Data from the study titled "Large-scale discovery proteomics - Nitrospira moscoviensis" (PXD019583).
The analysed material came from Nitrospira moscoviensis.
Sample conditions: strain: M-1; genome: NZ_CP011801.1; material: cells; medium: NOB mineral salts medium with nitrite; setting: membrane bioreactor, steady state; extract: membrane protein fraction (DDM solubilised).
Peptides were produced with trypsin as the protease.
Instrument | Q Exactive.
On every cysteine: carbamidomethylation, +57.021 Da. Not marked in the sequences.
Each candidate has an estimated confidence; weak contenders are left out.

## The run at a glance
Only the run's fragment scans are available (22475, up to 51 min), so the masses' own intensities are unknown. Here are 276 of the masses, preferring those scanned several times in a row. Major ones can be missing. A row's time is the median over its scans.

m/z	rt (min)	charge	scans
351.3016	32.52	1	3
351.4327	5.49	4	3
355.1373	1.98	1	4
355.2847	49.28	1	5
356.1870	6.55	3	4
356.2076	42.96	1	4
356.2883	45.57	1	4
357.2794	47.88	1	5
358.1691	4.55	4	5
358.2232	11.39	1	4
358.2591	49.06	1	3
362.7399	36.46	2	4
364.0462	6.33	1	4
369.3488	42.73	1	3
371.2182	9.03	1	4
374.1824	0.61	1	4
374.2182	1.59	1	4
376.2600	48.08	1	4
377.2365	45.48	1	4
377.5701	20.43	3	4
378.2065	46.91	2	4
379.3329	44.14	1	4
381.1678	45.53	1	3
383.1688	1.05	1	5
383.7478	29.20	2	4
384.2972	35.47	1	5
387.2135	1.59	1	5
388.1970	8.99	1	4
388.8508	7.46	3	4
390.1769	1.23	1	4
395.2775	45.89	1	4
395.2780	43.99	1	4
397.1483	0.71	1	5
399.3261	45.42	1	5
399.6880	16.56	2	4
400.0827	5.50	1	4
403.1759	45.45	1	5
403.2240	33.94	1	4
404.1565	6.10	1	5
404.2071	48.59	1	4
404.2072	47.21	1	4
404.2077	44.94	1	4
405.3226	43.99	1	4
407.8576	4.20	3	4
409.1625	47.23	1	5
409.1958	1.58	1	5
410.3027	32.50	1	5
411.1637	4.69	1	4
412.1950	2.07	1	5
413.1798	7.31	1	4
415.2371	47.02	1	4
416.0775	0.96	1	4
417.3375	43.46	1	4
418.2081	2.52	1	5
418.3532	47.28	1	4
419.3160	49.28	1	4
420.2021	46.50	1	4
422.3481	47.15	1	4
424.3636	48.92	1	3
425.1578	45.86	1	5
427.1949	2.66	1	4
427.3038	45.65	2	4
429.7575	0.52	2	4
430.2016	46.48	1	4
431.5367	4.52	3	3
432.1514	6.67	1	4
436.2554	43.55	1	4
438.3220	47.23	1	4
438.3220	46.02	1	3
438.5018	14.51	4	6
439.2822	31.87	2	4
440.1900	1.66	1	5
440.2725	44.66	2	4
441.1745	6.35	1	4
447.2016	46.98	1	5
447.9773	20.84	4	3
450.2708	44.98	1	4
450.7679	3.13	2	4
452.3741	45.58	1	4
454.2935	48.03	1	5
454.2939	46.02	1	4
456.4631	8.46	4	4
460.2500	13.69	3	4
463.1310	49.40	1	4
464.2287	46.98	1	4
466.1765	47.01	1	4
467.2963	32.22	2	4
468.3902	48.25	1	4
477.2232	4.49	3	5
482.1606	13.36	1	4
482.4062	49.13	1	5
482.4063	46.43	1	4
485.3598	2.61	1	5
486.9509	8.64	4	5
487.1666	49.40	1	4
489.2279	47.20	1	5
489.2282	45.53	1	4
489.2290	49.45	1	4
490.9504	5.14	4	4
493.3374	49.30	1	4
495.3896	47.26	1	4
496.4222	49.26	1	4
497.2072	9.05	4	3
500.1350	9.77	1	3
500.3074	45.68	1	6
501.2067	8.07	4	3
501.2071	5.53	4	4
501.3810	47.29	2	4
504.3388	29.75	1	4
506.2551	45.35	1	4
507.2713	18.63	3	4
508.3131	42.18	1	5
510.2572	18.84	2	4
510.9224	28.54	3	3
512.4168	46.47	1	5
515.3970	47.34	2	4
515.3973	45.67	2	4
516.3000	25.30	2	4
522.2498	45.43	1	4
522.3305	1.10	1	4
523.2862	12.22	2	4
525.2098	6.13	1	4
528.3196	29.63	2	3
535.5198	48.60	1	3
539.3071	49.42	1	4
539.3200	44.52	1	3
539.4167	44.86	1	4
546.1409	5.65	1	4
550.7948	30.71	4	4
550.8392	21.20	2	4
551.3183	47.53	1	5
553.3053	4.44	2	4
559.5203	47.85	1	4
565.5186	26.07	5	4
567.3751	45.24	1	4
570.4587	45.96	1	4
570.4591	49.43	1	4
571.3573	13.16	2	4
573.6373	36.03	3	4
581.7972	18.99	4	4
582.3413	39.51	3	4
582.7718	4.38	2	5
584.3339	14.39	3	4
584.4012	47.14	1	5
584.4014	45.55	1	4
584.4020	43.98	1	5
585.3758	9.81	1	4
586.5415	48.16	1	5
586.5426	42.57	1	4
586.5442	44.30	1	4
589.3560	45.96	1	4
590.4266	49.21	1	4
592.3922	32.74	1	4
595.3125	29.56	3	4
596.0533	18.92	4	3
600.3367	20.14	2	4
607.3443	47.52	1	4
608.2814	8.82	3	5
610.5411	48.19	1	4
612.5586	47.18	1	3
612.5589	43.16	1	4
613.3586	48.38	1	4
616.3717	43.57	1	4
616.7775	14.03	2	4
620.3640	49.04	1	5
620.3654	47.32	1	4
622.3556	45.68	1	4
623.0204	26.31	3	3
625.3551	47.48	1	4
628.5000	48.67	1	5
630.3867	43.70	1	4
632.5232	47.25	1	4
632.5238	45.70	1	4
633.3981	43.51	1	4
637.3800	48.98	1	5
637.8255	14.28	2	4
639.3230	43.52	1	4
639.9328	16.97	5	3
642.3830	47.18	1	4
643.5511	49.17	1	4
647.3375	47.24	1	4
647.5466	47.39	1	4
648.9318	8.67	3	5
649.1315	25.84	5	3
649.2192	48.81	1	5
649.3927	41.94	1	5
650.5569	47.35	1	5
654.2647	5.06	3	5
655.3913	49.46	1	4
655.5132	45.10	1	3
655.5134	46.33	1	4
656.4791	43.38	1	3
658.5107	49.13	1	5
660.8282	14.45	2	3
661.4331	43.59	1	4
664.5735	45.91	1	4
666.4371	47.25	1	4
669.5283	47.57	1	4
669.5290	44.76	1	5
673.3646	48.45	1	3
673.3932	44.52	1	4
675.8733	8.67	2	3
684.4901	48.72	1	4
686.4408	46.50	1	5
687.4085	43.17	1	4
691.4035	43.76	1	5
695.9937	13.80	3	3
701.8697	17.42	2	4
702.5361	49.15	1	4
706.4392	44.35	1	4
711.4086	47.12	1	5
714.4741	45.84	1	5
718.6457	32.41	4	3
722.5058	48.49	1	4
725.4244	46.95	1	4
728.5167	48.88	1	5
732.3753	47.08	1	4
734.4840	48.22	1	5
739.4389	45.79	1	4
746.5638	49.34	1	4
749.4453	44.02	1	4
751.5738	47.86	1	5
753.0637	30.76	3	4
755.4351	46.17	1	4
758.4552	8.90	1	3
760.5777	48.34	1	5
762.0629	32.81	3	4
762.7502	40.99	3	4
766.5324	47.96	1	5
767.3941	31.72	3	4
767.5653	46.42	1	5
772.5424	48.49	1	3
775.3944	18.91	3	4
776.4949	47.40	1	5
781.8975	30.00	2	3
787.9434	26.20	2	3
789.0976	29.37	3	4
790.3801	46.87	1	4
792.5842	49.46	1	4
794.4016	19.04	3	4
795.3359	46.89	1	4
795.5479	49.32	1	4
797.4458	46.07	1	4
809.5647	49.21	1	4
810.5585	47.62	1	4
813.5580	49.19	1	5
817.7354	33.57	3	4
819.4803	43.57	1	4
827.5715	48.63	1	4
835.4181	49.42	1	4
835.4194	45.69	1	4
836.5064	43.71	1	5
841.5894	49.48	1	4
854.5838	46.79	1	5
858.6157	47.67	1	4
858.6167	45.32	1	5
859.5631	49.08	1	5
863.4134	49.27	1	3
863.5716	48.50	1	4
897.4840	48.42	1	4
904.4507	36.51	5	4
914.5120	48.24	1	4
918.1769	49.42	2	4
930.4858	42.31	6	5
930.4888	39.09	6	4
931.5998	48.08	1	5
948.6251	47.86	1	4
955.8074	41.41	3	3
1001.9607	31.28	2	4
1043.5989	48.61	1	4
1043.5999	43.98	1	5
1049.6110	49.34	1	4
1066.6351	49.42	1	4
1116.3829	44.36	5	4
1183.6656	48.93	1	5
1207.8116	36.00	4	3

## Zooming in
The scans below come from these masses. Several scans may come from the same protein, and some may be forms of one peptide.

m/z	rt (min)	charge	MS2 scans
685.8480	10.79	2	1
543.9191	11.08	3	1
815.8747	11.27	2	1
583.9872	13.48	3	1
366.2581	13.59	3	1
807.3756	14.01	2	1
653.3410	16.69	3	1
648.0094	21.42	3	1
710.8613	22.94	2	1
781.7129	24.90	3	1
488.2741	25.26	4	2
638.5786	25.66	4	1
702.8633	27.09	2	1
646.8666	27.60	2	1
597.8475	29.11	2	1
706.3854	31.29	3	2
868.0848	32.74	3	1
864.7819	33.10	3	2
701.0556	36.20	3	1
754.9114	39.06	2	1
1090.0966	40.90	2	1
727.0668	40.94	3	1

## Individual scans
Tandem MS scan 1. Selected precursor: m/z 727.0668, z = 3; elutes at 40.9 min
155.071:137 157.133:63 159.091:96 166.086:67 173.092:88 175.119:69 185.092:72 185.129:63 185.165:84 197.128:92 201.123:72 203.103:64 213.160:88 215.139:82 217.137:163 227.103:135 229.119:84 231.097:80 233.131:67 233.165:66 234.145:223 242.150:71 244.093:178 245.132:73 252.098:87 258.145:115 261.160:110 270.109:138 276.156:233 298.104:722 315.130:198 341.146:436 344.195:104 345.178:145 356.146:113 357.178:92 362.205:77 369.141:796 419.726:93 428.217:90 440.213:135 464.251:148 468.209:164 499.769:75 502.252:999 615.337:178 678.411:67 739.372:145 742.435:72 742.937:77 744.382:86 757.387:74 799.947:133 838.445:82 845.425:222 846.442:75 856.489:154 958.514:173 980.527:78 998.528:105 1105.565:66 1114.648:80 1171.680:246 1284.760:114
Peptide matches: {"[Gln->pyro-Glu]-QDAAVLDQALGGVLRDLVQSK": 0.99}
From: Probable cytosol aminopeptidase (pepA, A0A0K2G6Y2)
Peak labels: 173.09: y_3-NH3^2; 234.15: y_2; 242.15: int. AAV; 270.11: a_3; 298.10: b_3; 315.13: int. DQA; 341.15: a_4; 344.20: y_3-H2O; 345.18: y_3-NH3; 357.18: int. LDQ; 362.21: y_3; 369.14: b_4; 428.22: int. LDQA; 440.21: a_5; 468.21: b_5; 678.41: y_13^2; 742.44: y_14^2; 742.94: y_14^2+i; 799.95: y_15^2; 856.49: y_16^2; 1171.68: y_11; 1284.76: y_12

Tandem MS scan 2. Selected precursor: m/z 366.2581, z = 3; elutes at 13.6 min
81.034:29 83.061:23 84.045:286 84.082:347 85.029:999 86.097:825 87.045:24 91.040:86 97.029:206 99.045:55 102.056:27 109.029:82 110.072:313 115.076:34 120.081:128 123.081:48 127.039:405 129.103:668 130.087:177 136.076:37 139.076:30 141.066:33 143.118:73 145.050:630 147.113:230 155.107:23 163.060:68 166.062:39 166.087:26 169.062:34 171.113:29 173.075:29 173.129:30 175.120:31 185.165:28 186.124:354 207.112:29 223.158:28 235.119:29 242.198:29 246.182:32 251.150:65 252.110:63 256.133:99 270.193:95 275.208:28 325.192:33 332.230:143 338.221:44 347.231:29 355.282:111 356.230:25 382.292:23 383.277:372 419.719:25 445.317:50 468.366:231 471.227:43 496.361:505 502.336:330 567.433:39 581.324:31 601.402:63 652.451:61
Peptide matches: {"RIILVGLGKK": 0.99}
From: Probable cytosol aminopeptidase (pepA, A0A0K2G6Y2)
Peak labels: 84.08: immonium K-NH3; 86.10: immonium L/I; 129.10: y_1-H2O; 130.09: y_1-NH3; 147.11: y_1; 223.16: y_4^2; 242.20: a_2; 270.19: b_2; 275.21: y_2; 332.23: y_3; 355.28: a_3; 356.23: int. GLGK; 383.28: b_3; 445.32: y_4; 468.37: a_4; 496.36: b_4; 502.34: y_5; 601.40: y_6; 652.45: b_6

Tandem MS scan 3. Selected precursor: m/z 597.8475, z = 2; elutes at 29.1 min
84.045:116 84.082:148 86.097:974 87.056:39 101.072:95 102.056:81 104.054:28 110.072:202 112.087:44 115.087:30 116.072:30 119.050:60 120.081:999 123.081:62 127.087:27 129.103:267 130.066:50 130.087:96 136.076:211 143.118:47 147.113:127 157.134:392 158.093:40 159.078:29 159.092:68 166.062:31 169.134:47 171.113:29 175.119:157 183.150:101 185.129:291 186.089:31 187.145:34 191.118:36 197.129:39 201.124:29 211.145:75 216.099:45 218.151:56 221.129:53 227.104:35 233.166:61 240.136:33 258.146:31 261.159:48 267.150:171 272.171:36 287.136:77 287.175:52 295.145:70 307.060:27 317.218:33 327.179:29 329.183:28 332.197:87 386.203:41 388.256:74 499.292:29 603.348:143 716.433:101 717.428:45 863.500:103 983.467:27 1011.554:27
Peptide matches: {"ALFFISQAVAK": 0.99}
From: Putative 3-oxoacyl-(Acyl-carrier-protein) reductase (NITMOv2_4239, A0A0K2GI21)
Peak labels: 84.05: immonium Q-NH3; 84.08: immonium K-NH3; 86.10: immonium L/I; 101.07: immonium Q; 120.08: immonium F; 129.10: y_1-H2O; 130.09: y_1-NH3; 143.12: int. AV-CO; 147.11: y_1; 157.13: a_2; 171.11: int. AV; 185.13: b_2; 201.12: y_2-NH3; 216.10: int. SQ; 218.15: y_2; 233.17: int. LF-CO; 261.16: int. LF; 267.15: int. FF-CO; 287.14: int. SQA; 295.15: int. FF; 317.22: y_3; 329.18: int. ISQ; 332.20: b_3; 386.20: int. SQAV; 388.26: y_4; 499.29: y_5-NH3; 603.35: y_6; 716.43: y_7; 863.50: y_8

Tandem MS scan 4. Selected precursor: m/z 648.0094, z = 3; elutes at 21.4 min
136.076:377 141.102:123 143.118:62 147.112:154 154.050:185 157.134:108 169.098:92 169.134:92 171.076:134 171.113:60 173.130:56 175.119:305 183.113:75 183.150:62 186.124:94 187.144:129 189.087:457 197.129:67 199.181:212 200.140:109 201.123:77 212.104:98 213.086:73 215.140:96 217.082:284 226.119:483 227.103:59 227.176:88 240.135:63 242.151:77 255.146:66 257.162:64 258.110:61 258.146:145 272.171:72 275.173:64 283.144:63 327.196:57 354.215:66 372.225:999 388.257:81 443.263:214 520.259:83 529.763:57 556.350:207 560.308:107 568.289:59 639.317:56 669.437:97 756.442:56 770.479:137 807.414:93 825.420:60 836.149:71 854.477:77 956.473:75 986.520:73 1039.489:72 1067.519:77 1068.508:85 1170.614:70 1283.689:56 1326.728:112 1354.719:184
Peptide matches: {"SEPANREIGSMTILAPQK": 0.90}
From: Probable cytosol aminopeptidase (pepA, A0A0K2G6Y2)
Peak labels: 147.11: y_1; 189.09: a_2; 217.08: b_2; 257.16: y_2-H2O; 258.15: y_2-NH3; 275.17: y_2; 283.14: int. PAN; 354.22: y_3-H2O; 372.23: y_3; 443.26: y_4; 556.35: y_5; 568.29: int. PANRE; 669.44: y_6; 770.48: y_7; 825.42: b_16-H2O^2; 854.48: y_16-H2O^2

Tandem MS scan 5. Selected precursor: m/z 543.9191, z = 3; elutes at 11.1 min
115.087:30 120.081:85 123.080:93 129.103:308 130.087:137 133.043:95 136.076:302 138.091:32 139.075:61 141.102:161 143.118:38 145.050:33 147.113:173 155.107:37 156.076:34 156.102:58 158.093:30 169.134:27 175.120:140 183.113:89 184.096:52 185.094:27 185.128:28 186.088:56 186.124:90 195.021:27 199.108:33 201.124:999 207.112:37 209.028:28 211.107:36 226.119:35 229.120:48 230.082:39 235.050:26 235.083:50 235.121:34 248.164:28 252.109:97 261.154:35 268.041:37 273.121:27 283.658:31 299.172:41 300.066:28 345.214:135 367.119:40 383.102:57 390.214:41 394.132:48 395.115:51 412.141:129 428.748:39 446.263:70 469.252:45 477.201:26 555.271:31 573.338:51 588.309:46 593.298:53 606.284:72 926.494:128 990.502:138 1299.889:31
Peptide matches: {"DLCNHPSNVM[Oxidation]TPTK": 0.99}
From: Probable cytosol aminopeptidase (pepA, A0A0K2G6Y2)
Peak labels: 129.10: y_1-H2O; 130.09: y_1-NH3; 133.04: immonium C(cam); 147.11: y_1; 201.12: a_2; 211.11: b_2-H2O; 229.12: b_2; 248.16: y_2; 345.21: y_3; 412.14: int. CNH; 446.26: y_4; 555.27: y_10-H2O^2; 593.30: y_5; 926.49: y_9-CH4SO; 990.50: y_9

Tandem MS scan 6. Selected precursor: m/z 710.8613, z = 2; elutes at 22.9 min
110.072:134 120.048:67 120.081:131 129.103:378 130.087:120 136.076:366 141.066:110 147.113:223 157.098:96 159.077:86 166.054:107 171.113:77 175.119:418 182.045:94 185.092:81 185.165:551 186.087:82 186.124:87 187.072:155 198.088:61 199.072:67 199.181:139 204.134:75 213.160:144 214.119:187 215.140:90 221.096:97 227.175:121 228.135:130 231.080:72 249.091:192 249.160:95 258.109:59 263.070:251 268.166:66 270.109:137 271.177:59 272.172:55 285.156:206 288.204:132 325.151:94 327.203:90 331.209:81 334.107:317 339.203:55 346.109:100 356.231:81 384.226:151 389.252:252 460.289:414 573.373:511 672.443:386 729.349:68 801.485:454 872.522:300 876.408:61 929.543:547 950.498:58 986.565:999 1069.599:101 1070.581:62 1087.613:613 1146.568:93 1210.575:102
Peptide matches: {"ADM[Oxidation]TGGAEVLATIR": 0.99}
From: Probable cytosol aminopeptidase (pepA, A0A0K2G6Y2)
Peak labels: 159.08: a_2; 175.12: y_1; 185.17: int. VL-CO; 186.09: int. GGA; 187.07: b_2; 213.16: int. VL; 215.14: int. TI; 221.10: int. M[Oxidation]T-CO; 231.08: int. M[Oxidation]T-H2O; 249.09: int. M[Oxidation]T; 258.11: int. GAE; 263.07: int. DM[Oxidation]; 270.11: b_3-CH4SO; 271.18: y_2-NH3; 288.20: y_2; 334.11: b_3; 389.25: y_3; 460.29: y_4; 573.37: y_5; 672.44: y_6; 801.49: y_7; 872.52: y_8; 929.54: y_9; 986.57: y_10; 1069.60: y_11-H2O; 1070.58: y_11-NH3; 1087.61: y_11

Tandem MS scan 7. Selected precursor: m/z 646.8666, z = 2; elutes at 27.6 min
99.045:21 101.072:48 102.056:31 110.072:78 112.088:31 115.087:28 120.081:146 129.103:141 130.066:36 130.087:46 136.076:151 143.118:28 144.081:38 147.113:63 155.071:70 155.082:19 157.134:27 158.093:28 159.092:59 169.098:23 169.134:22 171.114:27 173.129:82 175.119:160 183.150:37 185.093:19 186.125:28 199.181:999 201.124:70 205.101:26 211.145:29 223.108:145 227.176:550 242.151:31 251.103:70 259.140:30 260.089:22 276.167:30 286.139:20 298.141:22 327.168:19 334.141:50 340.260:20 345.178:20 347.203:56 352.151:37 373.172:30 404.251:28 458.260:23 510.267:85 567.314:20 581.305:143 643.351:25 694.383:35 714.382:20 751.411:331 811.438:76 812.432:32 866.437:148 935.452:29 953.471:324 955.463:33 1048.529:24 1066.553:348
Peptide matches: {"LILSDGLAYATR": 0.99}
From: Probable cytosol aminopeptidase (pepA, A0A0K2G6Y2)
Peak labels: 112.09: immonium R-NH3; 136.08: immonium Y; 143.12: int. GL-CO; 158.09: y_1-NH3; 171.11: int. GL; 173.13: int. LS-CO; 175.12: y_1; 199.18: a_2; 201.12: int. LS; 227.18: b_2; 242.15: int. GLA; 259.14: y_2-NH3; 260.09: int. SDG; 276.17: y_2; 286.14: int. DGL; 340.26: b_3; 347.20: y_3; 373.17: int. LSDG; 510.27: y_4; 581.31: y_5; 694.38: y_6; 751.41: y_7; 866.44: y_8; 935.45: y_9-H2O; 953.47: y_9; 1066.55: y_10

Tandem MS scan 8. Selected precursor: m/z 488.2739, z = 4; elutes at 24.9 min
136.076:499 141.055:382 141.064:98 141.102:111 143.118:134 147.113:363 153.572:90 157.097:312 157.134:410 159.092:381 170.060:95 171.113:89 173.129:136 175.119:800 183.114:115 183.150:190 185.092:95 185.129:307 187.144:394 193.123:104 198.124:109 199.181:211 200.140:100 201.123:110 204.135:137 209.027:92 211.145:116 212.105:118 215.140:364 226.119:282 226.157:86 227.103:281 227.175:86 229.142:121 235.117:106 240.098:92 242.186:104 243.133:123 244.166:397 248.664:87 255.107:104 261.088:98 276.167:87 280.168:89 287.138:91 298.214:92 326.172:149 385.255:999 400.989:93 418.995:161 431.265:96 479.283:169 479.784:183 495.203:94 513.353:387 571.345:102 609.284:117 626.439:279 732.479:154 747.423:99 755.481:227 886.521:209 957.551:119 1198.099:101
Peptide matches: {"SPQVM[Oxidation]HLALAMELKPLR": 0.99}
From: PIN domain-containing protein (NITMOv2_3173, A0A0K2GG26)
Peak labels: 157.10: a_2; 175.12: y_1; 185.09: b_2; 248.66: y_4-NH3^2; 298.21: int. LAL; 385.26: y_3; 479.28: y_8^2; 479.78: y_8^2+i; 513.35: y_4; 571.35: y_10^2; 609.28: int. PQVM[Oxidation]H; 626.44: y_5; 755.48: y_6; 886.52: y_7; 957.55: y_8

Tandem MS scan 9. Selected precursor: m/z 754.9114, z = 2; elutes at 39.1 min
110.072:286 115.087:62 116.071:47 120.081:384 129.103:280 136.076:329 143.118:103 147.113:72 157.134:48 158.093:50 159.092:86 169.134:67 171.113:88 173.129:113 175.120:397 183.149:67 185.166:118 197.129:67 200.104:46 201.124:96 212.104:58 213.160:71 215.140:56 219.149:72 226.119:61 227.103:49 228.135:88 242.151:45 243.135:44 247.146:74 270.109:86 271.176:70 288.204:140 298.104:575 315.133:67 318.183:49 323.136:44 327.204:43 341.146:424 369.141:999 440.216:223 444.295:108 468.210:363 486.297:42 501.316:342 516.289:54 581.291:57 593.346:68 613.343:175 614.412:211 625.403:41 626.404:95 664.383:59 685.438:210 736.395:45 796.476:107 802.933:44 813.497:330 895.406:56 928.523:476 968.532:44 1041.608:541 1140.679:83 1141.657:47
Compared with scan 1, the neutral mass is about 670.37 Da lighter. Shared peaks include scan 1's b_3, b_4 and b_5. Shifted by that mass: that scan's y_11 to 501.32 (y_5 here).
Peptide matches: {"[Gln->pyro-Glu]-QDAAVLDQALGGVLR": 0.99}
From: Probable cytosol aminopeptidase (pepA, A0A0K2G6Y2)
Peak labels: 143.12: int. AV-CO; 158.09: y_1-NH3; 171.11: int. AV; 175.12: y_1; 185.17: int. VL-CO; 200.10: int. QA; 213.16: int. VL; 228.14: int. LGG; 242.15: int. AAV; 270.11: a_3; 271.18: y_2-NH3; 288.20: y_2; 298.10: b_3; 315.13: int. DQA; 327.20: int. LGGV; 341.15: a_4; 369.14: b_4; 440.22: a_5; 444.30: y_4; 468.21: b_5; 501.32: y_5; 581.29: b_6; 685.44: y_7; 796.48: y_8-NH3; 813.50: y_8; 928.52: y_9; 1041.61: y_10; 1140.68: y_11

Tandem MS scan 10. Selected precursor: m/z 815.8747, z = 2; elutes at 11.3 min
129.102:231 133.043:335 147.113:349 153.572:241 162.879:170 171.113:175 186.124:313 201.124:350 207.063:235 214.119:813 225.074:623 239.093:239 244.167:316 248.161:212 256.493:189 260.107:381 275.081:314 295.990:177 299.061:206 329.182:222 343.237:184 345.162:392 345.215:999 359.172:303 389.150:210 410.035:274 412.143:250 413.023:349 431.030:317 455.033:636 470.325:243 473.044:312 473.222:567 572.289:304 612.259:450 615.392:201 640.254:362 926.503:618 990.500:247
Peptide matches: {"DLCNHPSNVM[Oxidation]TPTK isolated at M+1": 0.80}
From: Probable cytosol aminopeptidase (pepA, A0A0K2G6Y2), if the peptide is right
Peak labels: 129.10: y_1-H2O; 133.04: immonium C(cam); 147.11: y_1; 201.12: a_2; 248.16: y_2; 345.22: y_3; 389.15: b_3; 412.14: int. CNH; 612.26: a_5; 640.25: b_5; 926.50: y_9-CH4SO; 990.50: y_9

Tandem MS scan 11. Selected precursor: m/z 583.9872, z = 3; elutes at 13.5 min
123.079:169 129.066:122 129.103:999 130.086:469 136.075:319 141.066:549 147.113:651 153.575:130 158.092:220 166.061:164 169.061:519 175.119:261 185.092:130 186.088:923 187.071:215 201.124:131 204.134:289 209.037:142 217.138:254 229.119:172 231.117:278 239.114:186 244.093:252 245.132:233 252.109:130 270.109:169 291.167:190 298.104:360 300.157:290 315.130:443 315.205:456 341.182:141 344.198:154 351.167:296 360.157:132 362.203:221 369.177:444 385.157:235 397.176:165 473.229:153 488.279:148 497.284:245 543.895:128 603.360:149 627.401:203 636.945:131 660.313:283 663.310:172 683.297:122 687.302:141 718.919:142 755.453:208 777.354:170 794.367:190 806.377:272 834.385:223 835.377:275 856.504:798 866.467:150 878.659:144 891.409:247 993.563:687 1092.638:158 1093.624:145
Peptide matches: {"ANEVMLVHTQGRVPAK": 0.99}
From: Probable cytosol aminopeptidase (pepA, A0A0K2G6Y2)
Peak labels: 129.10: y_1-H2O; 130.09: y_1-NH3; 147.11: y_1; 158.09: a_2; 169.06: b_2-NH3; 186.09: b_2; 201.12: y_2-NH3; 217.14: int. ML-CO; 229.12: int. EV; 231.12: int. VM; 239.11: int. HT; 244.09: int. NE; 245.13: int. ML; 298.10: b_3-NH3; 315.13: b_3; 315.21: y_3; 360.16: int. EVM; 397.18: b_4-NH3; 488.28: y_9-H2O^2; 497.28: y_9^2; 603.36: y_11^2; 627.40: y_6; 755.45: y_7; 856.50: y_8; 993.56: y_9; 1092.64: y_10

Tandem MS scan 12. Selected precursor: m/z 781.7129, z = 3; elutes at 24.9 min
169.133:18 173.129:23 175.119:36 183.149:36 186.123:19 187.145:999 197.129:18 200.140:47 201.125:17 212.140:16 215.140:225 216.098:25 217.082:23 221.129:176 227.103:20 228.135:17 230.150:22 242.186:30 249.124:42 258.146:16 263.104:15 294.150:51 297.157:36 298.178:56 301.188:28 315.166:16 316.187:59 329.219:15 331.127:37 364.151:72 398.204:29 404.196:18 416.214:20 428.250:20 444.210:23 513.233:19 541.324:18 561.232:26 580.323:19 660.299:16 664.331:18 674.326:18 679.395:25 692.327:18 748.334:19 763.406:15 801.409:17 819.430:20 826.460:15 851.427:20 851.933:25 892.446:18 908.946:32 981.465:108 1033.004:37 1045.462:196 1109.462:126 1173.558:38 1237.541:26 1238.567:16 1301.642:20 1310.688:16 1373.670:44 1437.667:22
Peptide matches: {"TITFDTGGISLKPAENM[Oxidation]EQM[Oxidation]K": 0.90}
From: Probable cytosol aminopeptidase (pepA, A0A0K2G6Y2)
Peak labels: 173.13: int. IS-CO; 187.15: a_2; 197.13: b_2-H2O; 201.13: int. IS; 215.14: b_2; 216.10: int. TGG; 217.08: int. DT; 221.13: int. TF-CO; 228.14: int. GGI; 230.15: y_2-CH4SO; 242.19: int. LK; 249.12: int. TF; 258.15: int. GIS; 263.10: int. FD; 294.15: y_2; 298.18: b_3-H2O; 315.17: int. GGIS; 316.19: b_3; 329.22: int. SLK; 331.13: int. DTGG; 364.15: int. TFD; 404.20: y_3-H2O; 748.33: y_6-CH4SO; 1045.46: y_9-CH4SO; 1109.46: y_9; 1173.56: y_10-CH4SO; 1237.54: y_10; 1373.67: y_12-CH4SO; 1437.67: y_12

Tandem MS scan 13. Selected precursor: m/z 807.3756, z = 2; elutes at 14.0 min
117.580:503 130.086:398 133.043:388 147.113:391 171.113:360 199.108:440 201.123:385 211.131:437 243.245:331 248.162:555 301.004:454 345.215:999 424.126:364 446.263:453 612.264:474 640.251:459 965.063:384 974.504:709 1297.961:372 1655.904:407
Against scan 5, the neutral mass is about 16.00 Da lighter. Recurring here: scan 5's y_1, y_2, y_3 and y_4. Shifted by that mass: that scan's y_9 to 974.50.
Peptide matches: {"DLCNHPSNVMTPTK": 0.90}
From: Probable cytosol aminopeptidase (pepA, A0A0K2G6Y2)
Peak labels: 130.09: y_1-NH3; 133.04: immonium C(cam); 147.11: y_1; 171.11: int. TP-CO; 199.11: int. TP; 201.12: a_2; 248.16: y_2; 345.22: y_3; 446.26: y_4; 640.25: b_5; 974.50: y_9

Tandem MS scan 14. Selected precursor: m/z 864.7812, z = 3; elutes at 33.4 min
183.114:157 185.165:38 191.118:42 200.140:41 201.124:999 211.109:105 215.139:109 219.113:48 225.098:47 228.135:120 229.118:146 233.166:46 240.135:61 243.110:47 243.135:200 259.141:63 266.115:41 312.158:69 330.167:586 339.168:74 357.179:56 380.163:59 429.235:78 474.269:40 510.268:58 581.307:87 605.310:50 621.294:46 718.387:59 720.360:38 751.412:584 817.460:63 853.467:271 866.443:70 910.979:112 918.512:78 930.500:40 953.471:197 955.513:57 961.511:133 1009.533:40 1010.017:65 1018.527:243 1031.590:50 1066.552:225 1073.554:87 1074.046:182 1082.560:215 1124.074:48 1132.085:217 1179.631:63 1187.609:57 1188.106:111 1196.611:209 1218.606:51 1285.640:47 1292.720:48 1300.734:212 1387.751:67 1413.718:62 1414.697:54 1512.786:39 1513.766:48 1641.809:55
Relative to scan 7, the neutral mass is about 1299.60 Da heavier. The peaks in common include that scan's y_4, y_5, y_7, y_8, y_9 and y_10.
Peptide matches: {"TVEVQNTDAEGRLILSDGLAYATR": 0.99}
From: Probable cytosol aminopeptidase (pepA, A0A0K2G6Y2)
Peak labels: 183.11: b_2-H2O; 200.14: int. VQ-CO; 201.12: b_2; 211.11: int. VE-H2O; 228.14: int. VQ; 229.12: int. VE; 243.11: int. QN; 259.14: y_2-NH3; 312.16: b_3-H2O; 330.17: b_3; 339.17: int. EVQ-H2O; 357.18: int. EVQ; 429.24: b_4; 510.27: y_4; 581.31: y_5; 751.41: y_7; 853.47: y_16^2; 866.44: y_8; 910.98: y_17^2; 953.47: y_9; 961.51: y_18^2; 1009.53: y_19-H2O^2; 1010.02: y_19-NH3^2; 1018.53: y_19^2; 1066.55: y_10; 1073.55: y_20-H2O^2; 1074.05: y_20-NH3^2; 1082.56: y_20^2; 1132.09: y_21^2; 1179.63: y_11; 1187.61: y_22-H2O^2; 1188.11: y_22-NH3^2; 1196.61: y_22^2; 1292.72: y_12

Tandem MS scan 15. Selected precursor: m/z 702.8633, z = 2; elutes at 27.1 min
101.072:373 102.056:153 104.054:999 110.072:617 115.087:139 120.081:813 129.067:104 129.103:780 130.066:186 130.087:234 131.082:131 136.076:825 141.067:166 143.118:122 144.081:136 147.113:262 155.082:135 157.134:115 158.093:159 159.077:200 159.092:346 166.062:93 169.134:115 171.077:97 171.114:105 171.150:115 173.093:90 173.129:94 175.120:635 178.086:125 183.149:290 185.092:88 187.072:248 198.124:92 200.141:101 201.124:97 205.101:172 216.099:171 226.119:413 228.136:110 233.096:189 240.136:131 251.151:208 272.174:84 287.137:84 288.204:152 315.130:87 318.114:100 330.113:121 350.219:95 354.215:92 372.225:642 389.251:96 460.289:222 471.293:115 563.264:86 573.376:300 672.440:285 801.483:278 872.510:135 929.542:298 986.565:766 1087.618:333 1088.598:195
Relative to scan 6, this peptide measures about 16.00 Da lighter. Recurring here: that scan's y_3, y_4, y_5, y_6, y_7, y_9, y_10 and y_11. Moved by the same mass: scan 6's b_3 to 318.11.
Peptide matches: {"ADMTGGAEVLATIR": 0.99}
From: Probable cytosol aminopeptidase (pepA, A0A0K2G6Y2)
Peak labels: 102.06: immonium E; 104.05: immonium M; 158.09: y_1-NH3; 159.08: a_2; 175.12: y_1; 187.07: b_2; 216.10: int. TGG; 287.14: int. TGGA; 288.20: y_2; 315.13: int. GGAE; 318.11: b_3; 372.23: y_3-NH3; 389.25: y_3; 460.29: y_4; 573.38: y_5; 672.44: y_6; 801.48: y_7; 929.54: y_9; 986.57: y_10; 1087.62: y_11

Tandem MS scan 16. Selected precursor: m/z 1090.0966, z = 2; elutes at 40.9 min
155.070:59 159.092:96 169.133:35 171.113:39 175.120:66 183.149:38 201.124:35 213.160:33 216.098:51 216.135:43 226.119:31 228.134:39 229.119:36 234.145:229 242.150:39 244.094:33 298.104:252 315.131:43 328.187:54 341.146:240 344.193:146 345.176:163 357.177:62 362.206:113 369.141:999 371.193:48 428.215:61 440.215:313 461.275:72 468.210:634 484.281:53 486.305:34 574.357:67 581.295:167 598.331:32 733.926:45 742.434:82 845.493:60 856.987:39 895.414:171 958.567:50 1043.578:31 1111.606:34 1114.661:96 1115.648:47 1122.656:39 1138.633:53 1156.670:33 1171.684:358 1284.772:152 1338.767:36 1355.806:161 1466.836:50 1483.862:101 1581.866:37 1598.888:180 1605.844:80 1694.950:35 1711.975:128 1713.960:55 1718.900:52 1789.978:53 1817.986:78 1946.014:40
The same neutral mass as scan 1, at another charge and at about the same time. The peaks in common include that scan's b_3, b_4, b_5, y_2, y_3, y_11, y_12 and y_14^2.
Peptide matches: {"[Gln->pyro-Glu]-QDAAVLDQALGGVLRDLVQSK": 0.99}
From: Probable cytosol aminopeptidase (pepA, A0A0K2G6Y2)
Peak labels: 171.11: int. AV; 201.12: int. LD-CO; 213.16: int. VL; 216.10: int. QS; 216.14: y_2-H2O; 228.13: int. VQ; 229.12: int. LD; 234.15: y_2; 242.15: int. AAV; 244.09: int. DQ; 298.10: b_3; 315.13: int. DQA; 328.19: int. VLD; 341.15: a_4; 344.19: y_3-H2O; 345.18: y_3-NH3; 357.18: int. LDQ; 362.21: y_3; 369.14: b_4; 428.22: int. LDQA; 440.22: a_5; 461.28: y_4; 468.21: b_5; 574.36: y_5; 581.30: b_6; 733.93: y_14-NH3^2; 742.43: y_14^2; 845.49: y_7; 895.41: b_9; 958.57: y_8; 1114.66: y_10; 1171.68: y_11; 1284.77: y_12; 1338.77: y_13-NH3; 1355.81: y_13; 1466.84: y_14-NH3; 1483.86: y_14; 1581.87: y_15-NH3; 1598.89: y_15; 1694.95: y_16-NH3; 1711.98: y_16; 1718.90: b_17; 1789.98: a_18; 1817.99: b_18

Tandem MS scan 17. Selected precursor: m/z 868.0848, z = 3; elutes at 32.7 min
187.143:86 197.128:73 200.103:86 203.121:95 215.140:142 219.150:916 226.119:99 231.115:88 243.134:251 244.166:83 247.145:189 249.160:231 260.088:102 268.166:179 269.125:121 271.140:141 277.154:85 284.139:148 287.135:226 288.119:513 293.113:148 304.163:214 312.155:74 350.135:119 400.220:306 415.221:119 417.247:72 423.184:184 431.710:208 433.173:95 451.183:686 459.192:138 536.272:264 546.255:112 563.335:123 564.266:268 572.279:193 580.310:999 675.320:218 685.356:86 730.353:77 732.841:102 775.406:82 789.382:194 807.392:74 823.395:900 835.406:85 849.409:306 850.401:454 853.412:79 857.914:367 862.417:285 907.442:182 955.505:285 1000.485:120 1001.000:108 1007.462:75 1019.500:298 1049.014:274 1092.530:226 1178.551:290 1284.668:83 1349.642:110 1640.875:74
Peptide matches: {"FVGDSPWVHLDIASTDWSERER": 0.99}
From: Probable cytosol aminopeptidase (pepA, A0A0K2G6Y2)
Peak labels: 219.15: a_2; 247.15: b_2; 260.09: int. GDS; 287.14: y_2-NH3; 304.16: b_3; 431.71: y_6^2; 572.28: y_4-NH3; 675.32: y_11^2; 732.84: y_12^2; 789.38: y_13^2; 849.41: y_14-NH3^2; 857.91: y_14^2; 862.42: y_6; 907.44: y_15^2; 1000.49: y_16^2; 1007.46: b_18^2; 1049.01: y_17^2; 1092.53: y_18^2; 1178.55: y_20^2; 1349.64: y_11

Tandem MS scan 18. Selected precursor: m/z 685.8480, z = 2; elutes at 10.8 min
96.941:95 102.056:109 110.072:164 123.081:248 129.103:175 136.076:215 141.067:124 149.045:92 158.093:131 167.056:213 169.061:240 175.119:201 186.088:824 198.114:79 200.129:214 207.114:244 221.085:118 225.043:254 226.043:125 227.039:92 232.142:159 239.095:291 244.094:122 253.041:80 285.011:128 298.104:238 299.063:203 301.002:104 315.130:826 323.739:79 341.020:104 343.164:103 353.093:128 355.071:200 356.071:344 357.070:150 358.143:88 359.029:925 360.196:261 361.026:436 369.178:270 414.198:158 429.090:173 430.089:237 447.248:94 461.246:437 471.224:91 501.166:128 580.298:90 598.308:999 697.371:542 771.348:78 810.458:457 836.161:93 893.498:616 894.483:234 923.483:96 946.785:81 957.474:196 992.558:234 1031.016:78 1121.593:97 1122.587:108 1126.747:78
Peptide matches: {"ANEVM[Oxidation]LVHTQGR": 0.99}
From: Probable cytosol aminopeptidase (pepA, A0A0K2G6Y2)
Peak labels: 102.06: immonium E; 110.07: immonium H; 158.09: a_2; 169.06: b_2-NH3; 175.12: y_1; 186.09: b_2; 232.14: y_2; 298.10: b_3-NH3; 315.13: b_3; 343.16: int. NEV; 360.20: y_3; 414.20: b_4; 461.25: y_4; 580.30: y_5-H2O; 598.31: y_5; 697.37: y_6; 810.46: y_7; 893.50: y_8-CH4SO; 992.56: y_9-CH4SO

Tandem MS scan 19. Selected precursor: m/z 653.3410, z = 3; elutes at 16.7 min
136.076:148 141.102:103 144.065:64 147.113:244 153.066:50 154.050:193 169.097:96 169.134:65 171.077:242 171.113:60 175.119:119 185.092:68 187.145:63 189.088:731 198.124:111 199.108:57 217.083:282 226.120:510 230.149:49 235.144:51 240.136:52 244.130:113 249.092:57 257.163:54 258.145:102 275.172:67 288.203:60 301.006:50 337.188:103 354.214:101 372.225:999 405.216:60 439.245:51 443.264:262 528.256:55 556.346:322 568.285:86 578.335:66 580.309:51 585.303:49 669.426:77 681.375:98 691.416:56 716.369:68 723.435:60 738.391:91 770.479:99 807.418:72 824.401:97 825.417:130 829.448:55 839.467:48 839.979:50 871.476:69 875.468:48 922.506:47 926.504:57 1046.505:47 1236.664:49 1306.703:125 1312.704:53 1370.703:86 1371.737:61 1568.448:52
Relative to scan 4, this peptide measures about 15.99 Da heavier. Recurring here: that scan's b_2, y_1, y_2, y_3, y_4, y_5, y_6 and y_7.
Peptide matches: {"SEPANREIGSM[Oxidation]TILAPQK": 0.90}
From: Probable cytosol aminopeptidase (pepA, A0A0K2G6Y2)
Peak labels: 141.10: int. PA-CO; 147.11: y_1; 169.10: int. PA; 171.11: int. IG; 189.09: a_2; 198.12: int. PQ-CO; 217.08: b_2; 226.12: int. PQ; 249.09: int. M[Oxidation]T; 257.16: y_2-H2O; 258.15: y_2-NH3; 275.17: y_2; 354.21: y_3-H2O; 372.23: y_3; 439.25: int. PANR; 443.26: y_4; 556.35: y_5; 568.29: int. PANRE; 669.43: y_6; 681.38: int. PANREI; 770.48: y_7; 839.47: y_16-CH4SO^2; 871.48: y_16^2

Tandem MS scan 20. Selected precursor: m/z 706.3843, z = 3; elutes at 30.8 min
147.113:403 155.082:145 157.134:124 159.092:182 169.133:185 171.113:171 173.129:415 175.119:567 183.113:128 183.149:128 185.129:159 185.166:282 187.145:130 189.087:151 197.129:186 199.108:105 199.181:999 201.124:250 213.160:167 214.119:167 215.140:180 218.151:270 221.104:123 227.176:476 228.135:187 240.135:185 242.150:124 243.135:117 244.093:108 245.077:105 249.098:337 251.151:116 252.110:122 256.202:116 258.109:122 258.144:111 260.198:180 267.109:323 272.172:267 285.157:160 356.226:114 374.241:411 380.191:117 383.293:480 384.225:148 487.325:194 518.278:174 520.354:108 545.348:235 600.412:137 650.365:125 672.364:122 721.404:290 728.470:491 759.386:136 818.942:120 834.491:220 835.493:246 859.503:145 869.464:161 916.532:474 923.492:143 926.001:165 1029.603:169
Peptide matches: {"ILEQKEM[Oxidation]EALGMGALLGVAK": 0.99}
From: Probable cytosol aminopeptidase (pepA, A0A0K2G6Y2)
Peak labels: 147.11: y_1; 199.18: a_2; 201.12: y_2-NH3; 218.15: y_2; 227.18: b_2; 228.14: int. GVA; 242.15: int. ALG; 356.23: y_8-NH3^2; 374.24: y_4; 487.33: y_5; 600.41: y_6; 728.47: y_8; 859.50: y_9; 916.53: y_10

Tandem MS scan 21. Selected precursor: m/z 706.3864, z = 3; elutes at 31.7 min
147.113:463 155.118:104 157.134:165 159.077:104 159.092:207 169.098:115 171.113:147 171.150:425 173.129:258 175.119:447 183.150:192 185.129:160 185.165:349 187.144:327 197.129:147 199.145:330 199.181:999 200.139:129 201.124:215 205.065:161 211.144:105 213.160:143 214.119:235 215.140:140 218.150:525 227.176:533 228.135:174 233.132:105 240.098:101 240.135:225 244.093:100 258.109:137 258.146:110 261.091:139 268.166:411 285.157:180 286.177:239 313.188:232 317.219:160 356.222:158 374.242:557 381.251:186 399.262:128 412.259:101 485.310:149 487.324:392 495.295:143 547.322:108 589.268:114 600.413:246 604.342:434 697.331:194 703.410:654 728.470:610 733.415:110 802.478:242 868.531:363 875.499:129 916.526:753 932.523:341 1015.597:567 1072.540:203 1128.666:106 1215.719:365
The same precursor as scan 20. A modification may sit on another residue here, which would move the fragments between the two sites. Shared peaks include that scan's b_2, y_1, y_2, y_4, y_5, y_6 and y_8.
Peptide matches: {"ILEQKEMEALGM[Oxidation]GALLGVAK": 0.90, "ILEQKEM[Oxidation]EALGMGALLGVAK": 0.05}
Localization is not certain.
From: Probable cytosol aminopeptidase (pepA, A0A0K2G6Y2)
Peak labels, assuming the first: 147.11: y_1; 199.18: a_2; 200.14: y_2-H2O; 201.12: y_2-NH3; 218.15: y_2; 227.18: b_2; 228.14: int. GVA; 317.22: y_3; 356.22: b_3; 374.24: y_4; 487.32: y_5; 600.41: y_6; 728.47: y_8; 868.53: y_10-CH4SO; 875.50: y_9; 932.52: y_10; 1072.54: b_9

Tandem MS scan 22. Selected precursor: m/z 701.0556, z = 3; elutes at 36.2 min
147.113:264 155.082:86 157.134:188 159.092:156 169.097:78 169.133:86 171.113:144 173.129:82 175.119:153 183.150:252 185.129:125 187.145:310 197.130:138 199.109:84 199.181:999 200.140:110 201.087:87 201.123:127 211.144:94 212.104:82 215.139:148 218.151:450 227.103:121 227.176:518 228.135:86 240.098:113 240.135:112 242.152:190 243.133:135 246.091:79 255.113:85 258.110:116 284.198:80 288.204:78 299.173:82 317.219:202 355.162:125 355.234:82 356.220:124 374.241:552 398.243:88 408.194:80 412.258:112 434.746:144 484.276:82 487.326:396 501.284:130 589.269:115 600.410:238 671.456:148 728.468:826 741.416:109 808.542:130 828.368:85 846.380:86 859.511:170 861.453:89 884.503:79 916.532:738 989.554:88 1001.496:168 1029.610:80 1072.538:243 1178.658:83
Relative to scan 20, the neutral mass is about 15.99 Da lighter. The peaks in common include scan 20's y_1, y_2, y_4, y_5, y_6, y_8, y_9 and y_10.
Peptide matches: {"ILEQKEMEALGMGALLGVAK": 0.99}
From: Probable cytosol aminopeptidase (pepA, A0A0K2G6Y2)
Peak labels: 147.11: y_1; 157.13: int. AL-CO; 171.11: int. LG; 185.13: int. AL; 199.18: a_2; 200.14: y_2-H2O; 201.09: int. EA; 201.12: y_2-NH3; 215.14: int. LE-CO; 218.15: y_2; 227.18: b_2; 228.14: int. GVA; 240.10: int. EQ-H2O; 242.15: int. ALG; 243.13: int. LE; 246.09: int. GMG; 258.11: int. EQ; 284.20: int. LLG; 317.22: y_3; 355.23: int. GALL; 356.22: b_3; 374.24: y_4; 484.28: b_4; 487.33: y_5; 600.41: y_6; 728.47: y_8; 741.42: b_6; 859.51: y_9; 916.53: y_10; 1001.50: b_8; 1029.61: y_11; 1072.54: b_9

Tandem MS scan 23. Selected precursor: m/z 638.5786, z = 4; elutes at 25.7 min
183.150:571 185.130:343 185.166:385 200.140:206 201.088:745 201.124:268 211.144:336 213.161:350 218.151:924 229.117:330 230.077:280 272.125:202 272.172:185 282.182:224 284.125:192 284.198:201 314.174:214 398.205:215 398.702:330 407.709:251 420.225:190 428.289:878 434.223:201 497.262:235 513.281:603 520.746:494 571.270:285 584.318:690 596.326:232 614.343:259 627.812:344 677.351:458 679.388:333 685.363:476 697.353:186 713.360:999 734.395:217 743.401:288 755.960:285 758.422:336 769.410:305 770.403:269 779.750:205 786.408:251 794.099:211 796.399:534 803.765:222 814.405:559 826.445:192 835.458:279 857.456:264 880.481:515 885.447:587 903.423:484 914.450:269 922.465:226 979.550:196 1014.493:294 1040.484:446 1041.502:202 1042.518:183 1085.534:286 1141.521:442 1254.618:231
Peptide matches: {"AGRVEAETAEALVLTHCEGEPLAK": 0.99}
From: Probable cytosol aminopeptidase (pepA, A0A0K2G6Y2)
Peak labels: 183.15: int. PL-CO; 185.13: int. AL; 185.17: int. LV-CO; 200.14: y_2-H2O; 201.09: int. EA; 201.12: y_2-NH3; 211.14: int. PL; 213.16: int. LV; 218.15: y_2; 229.12: int. VE; 272.13: int. AEA; 282.18: int. PLA; 284.13: int. GEP; 284.20: int. ALV; 314.17: int. EAL; 398.70: b_8-H2O^2; 407.71: b_8^2; 428.29: y_4; 434.22: b_9-H2O^2; 513.28: b_5; 520.75: y_9^2; 571.27: y_10^2; 584.32: b_6; 614.34: y_6; 627.81: y_11^2; 677.35: y_12^2; 685.36: a_7; 713.36: b_7; 743.40: y_7; 769.41: y_14^2; 786.41: a_8; 796.40: b_8-H2O; 814.41: b_8; 857.46: a_9; 885.45: b_9; 903.42: y_8; 1014.49: b_10; 1040.48: y_9; 1085.53: b_11; 1141.52: y_10; 1254.62: y_11

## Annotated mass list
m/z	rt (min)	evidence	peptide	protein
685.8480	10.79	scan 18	ANEVM[Oxidation]LVHTQGR	pepA
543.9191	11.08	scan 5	DLCNHPSNVM[Oxidation]TPTK	pepA
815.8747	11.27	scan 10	DLCNHPSNVM[Oxidation]TPTK isolated at M+1 (uncertain)	pepA, if the peptide is right
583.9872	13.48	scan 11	ANEVMLVHTQGRVPAK	pepA
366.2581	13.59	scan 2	RIILVGLGKK	pepA
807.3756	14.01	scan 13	DLCNHPSNVMTPTK	pepA
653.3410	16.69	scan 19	SEPANREIGSM[Oxidation]TILAPQK	pepA
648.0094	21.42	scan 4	SEPANREIGSMTILAPQK	pepA
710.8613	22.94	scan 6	ADM[Oxidation]TGGAEVLATIR	pepA
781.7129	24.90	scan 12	TITFDTGGISLKPAENM[Oxidation]EQM[Oxidation]K	pepA
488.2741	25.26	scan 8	SPQVM[Oxidation]HLALAMELKPLR	PIN domain-containing protein (A0A0K2GG26)
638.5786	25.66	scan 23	AGRVEAETAEALVLTHCEGEPLAK	pepA
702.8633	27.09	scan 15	ADMTGGAEVLATIR	pepA
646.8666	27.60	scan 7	LILSDGLAYATR	pepA
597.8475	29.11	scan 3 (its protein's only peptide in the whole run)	ALFFISQAVAK	Putative 3-oxoacyl-(Acyl-carrier-protein) reductase (A0A0K2GI21) (rests on one peptide)
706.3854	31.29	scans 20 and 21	ILEQKEM[Oxidation]EALGMGALLGVAK	pepA
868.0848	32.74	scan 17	FVGDSPWVHLDIASTDWSERER	pepA
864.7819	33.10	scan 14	TVEVQNTDAEGRLILSDGLAYATR	pepA
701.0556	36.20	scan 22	ILEQKEMEALGMGALLGVAK	pepA
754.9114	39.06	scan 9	[Gln->pyro-Glu]-QDAAVLDQALGGVLR	pepA
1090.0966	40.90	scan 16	[Gln->pyro-Glu]-QDAAVLDQALGGVLRDLVQSK	pepA
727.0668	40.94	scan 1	[Gln->pyro-Glu]-QDAAVLDQALGGVLRDLVQSK	pepA

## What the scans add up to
- Scans 1, 2, 4, 5, 6, 7, 9, 11, 12, 13, 14, 15, 16, 17, 18, 19, 20, 21, 22 and 23: 14 peptides of Probable cytosol aminopeptidase (pepA, A0A0K2G6Y2). These scans cover residues 10-54, 60-85, 149-166, 191-204, 222-241, 271-305, 345-368 and 457-478 of its 502 residues. Scan 10 may belong here too.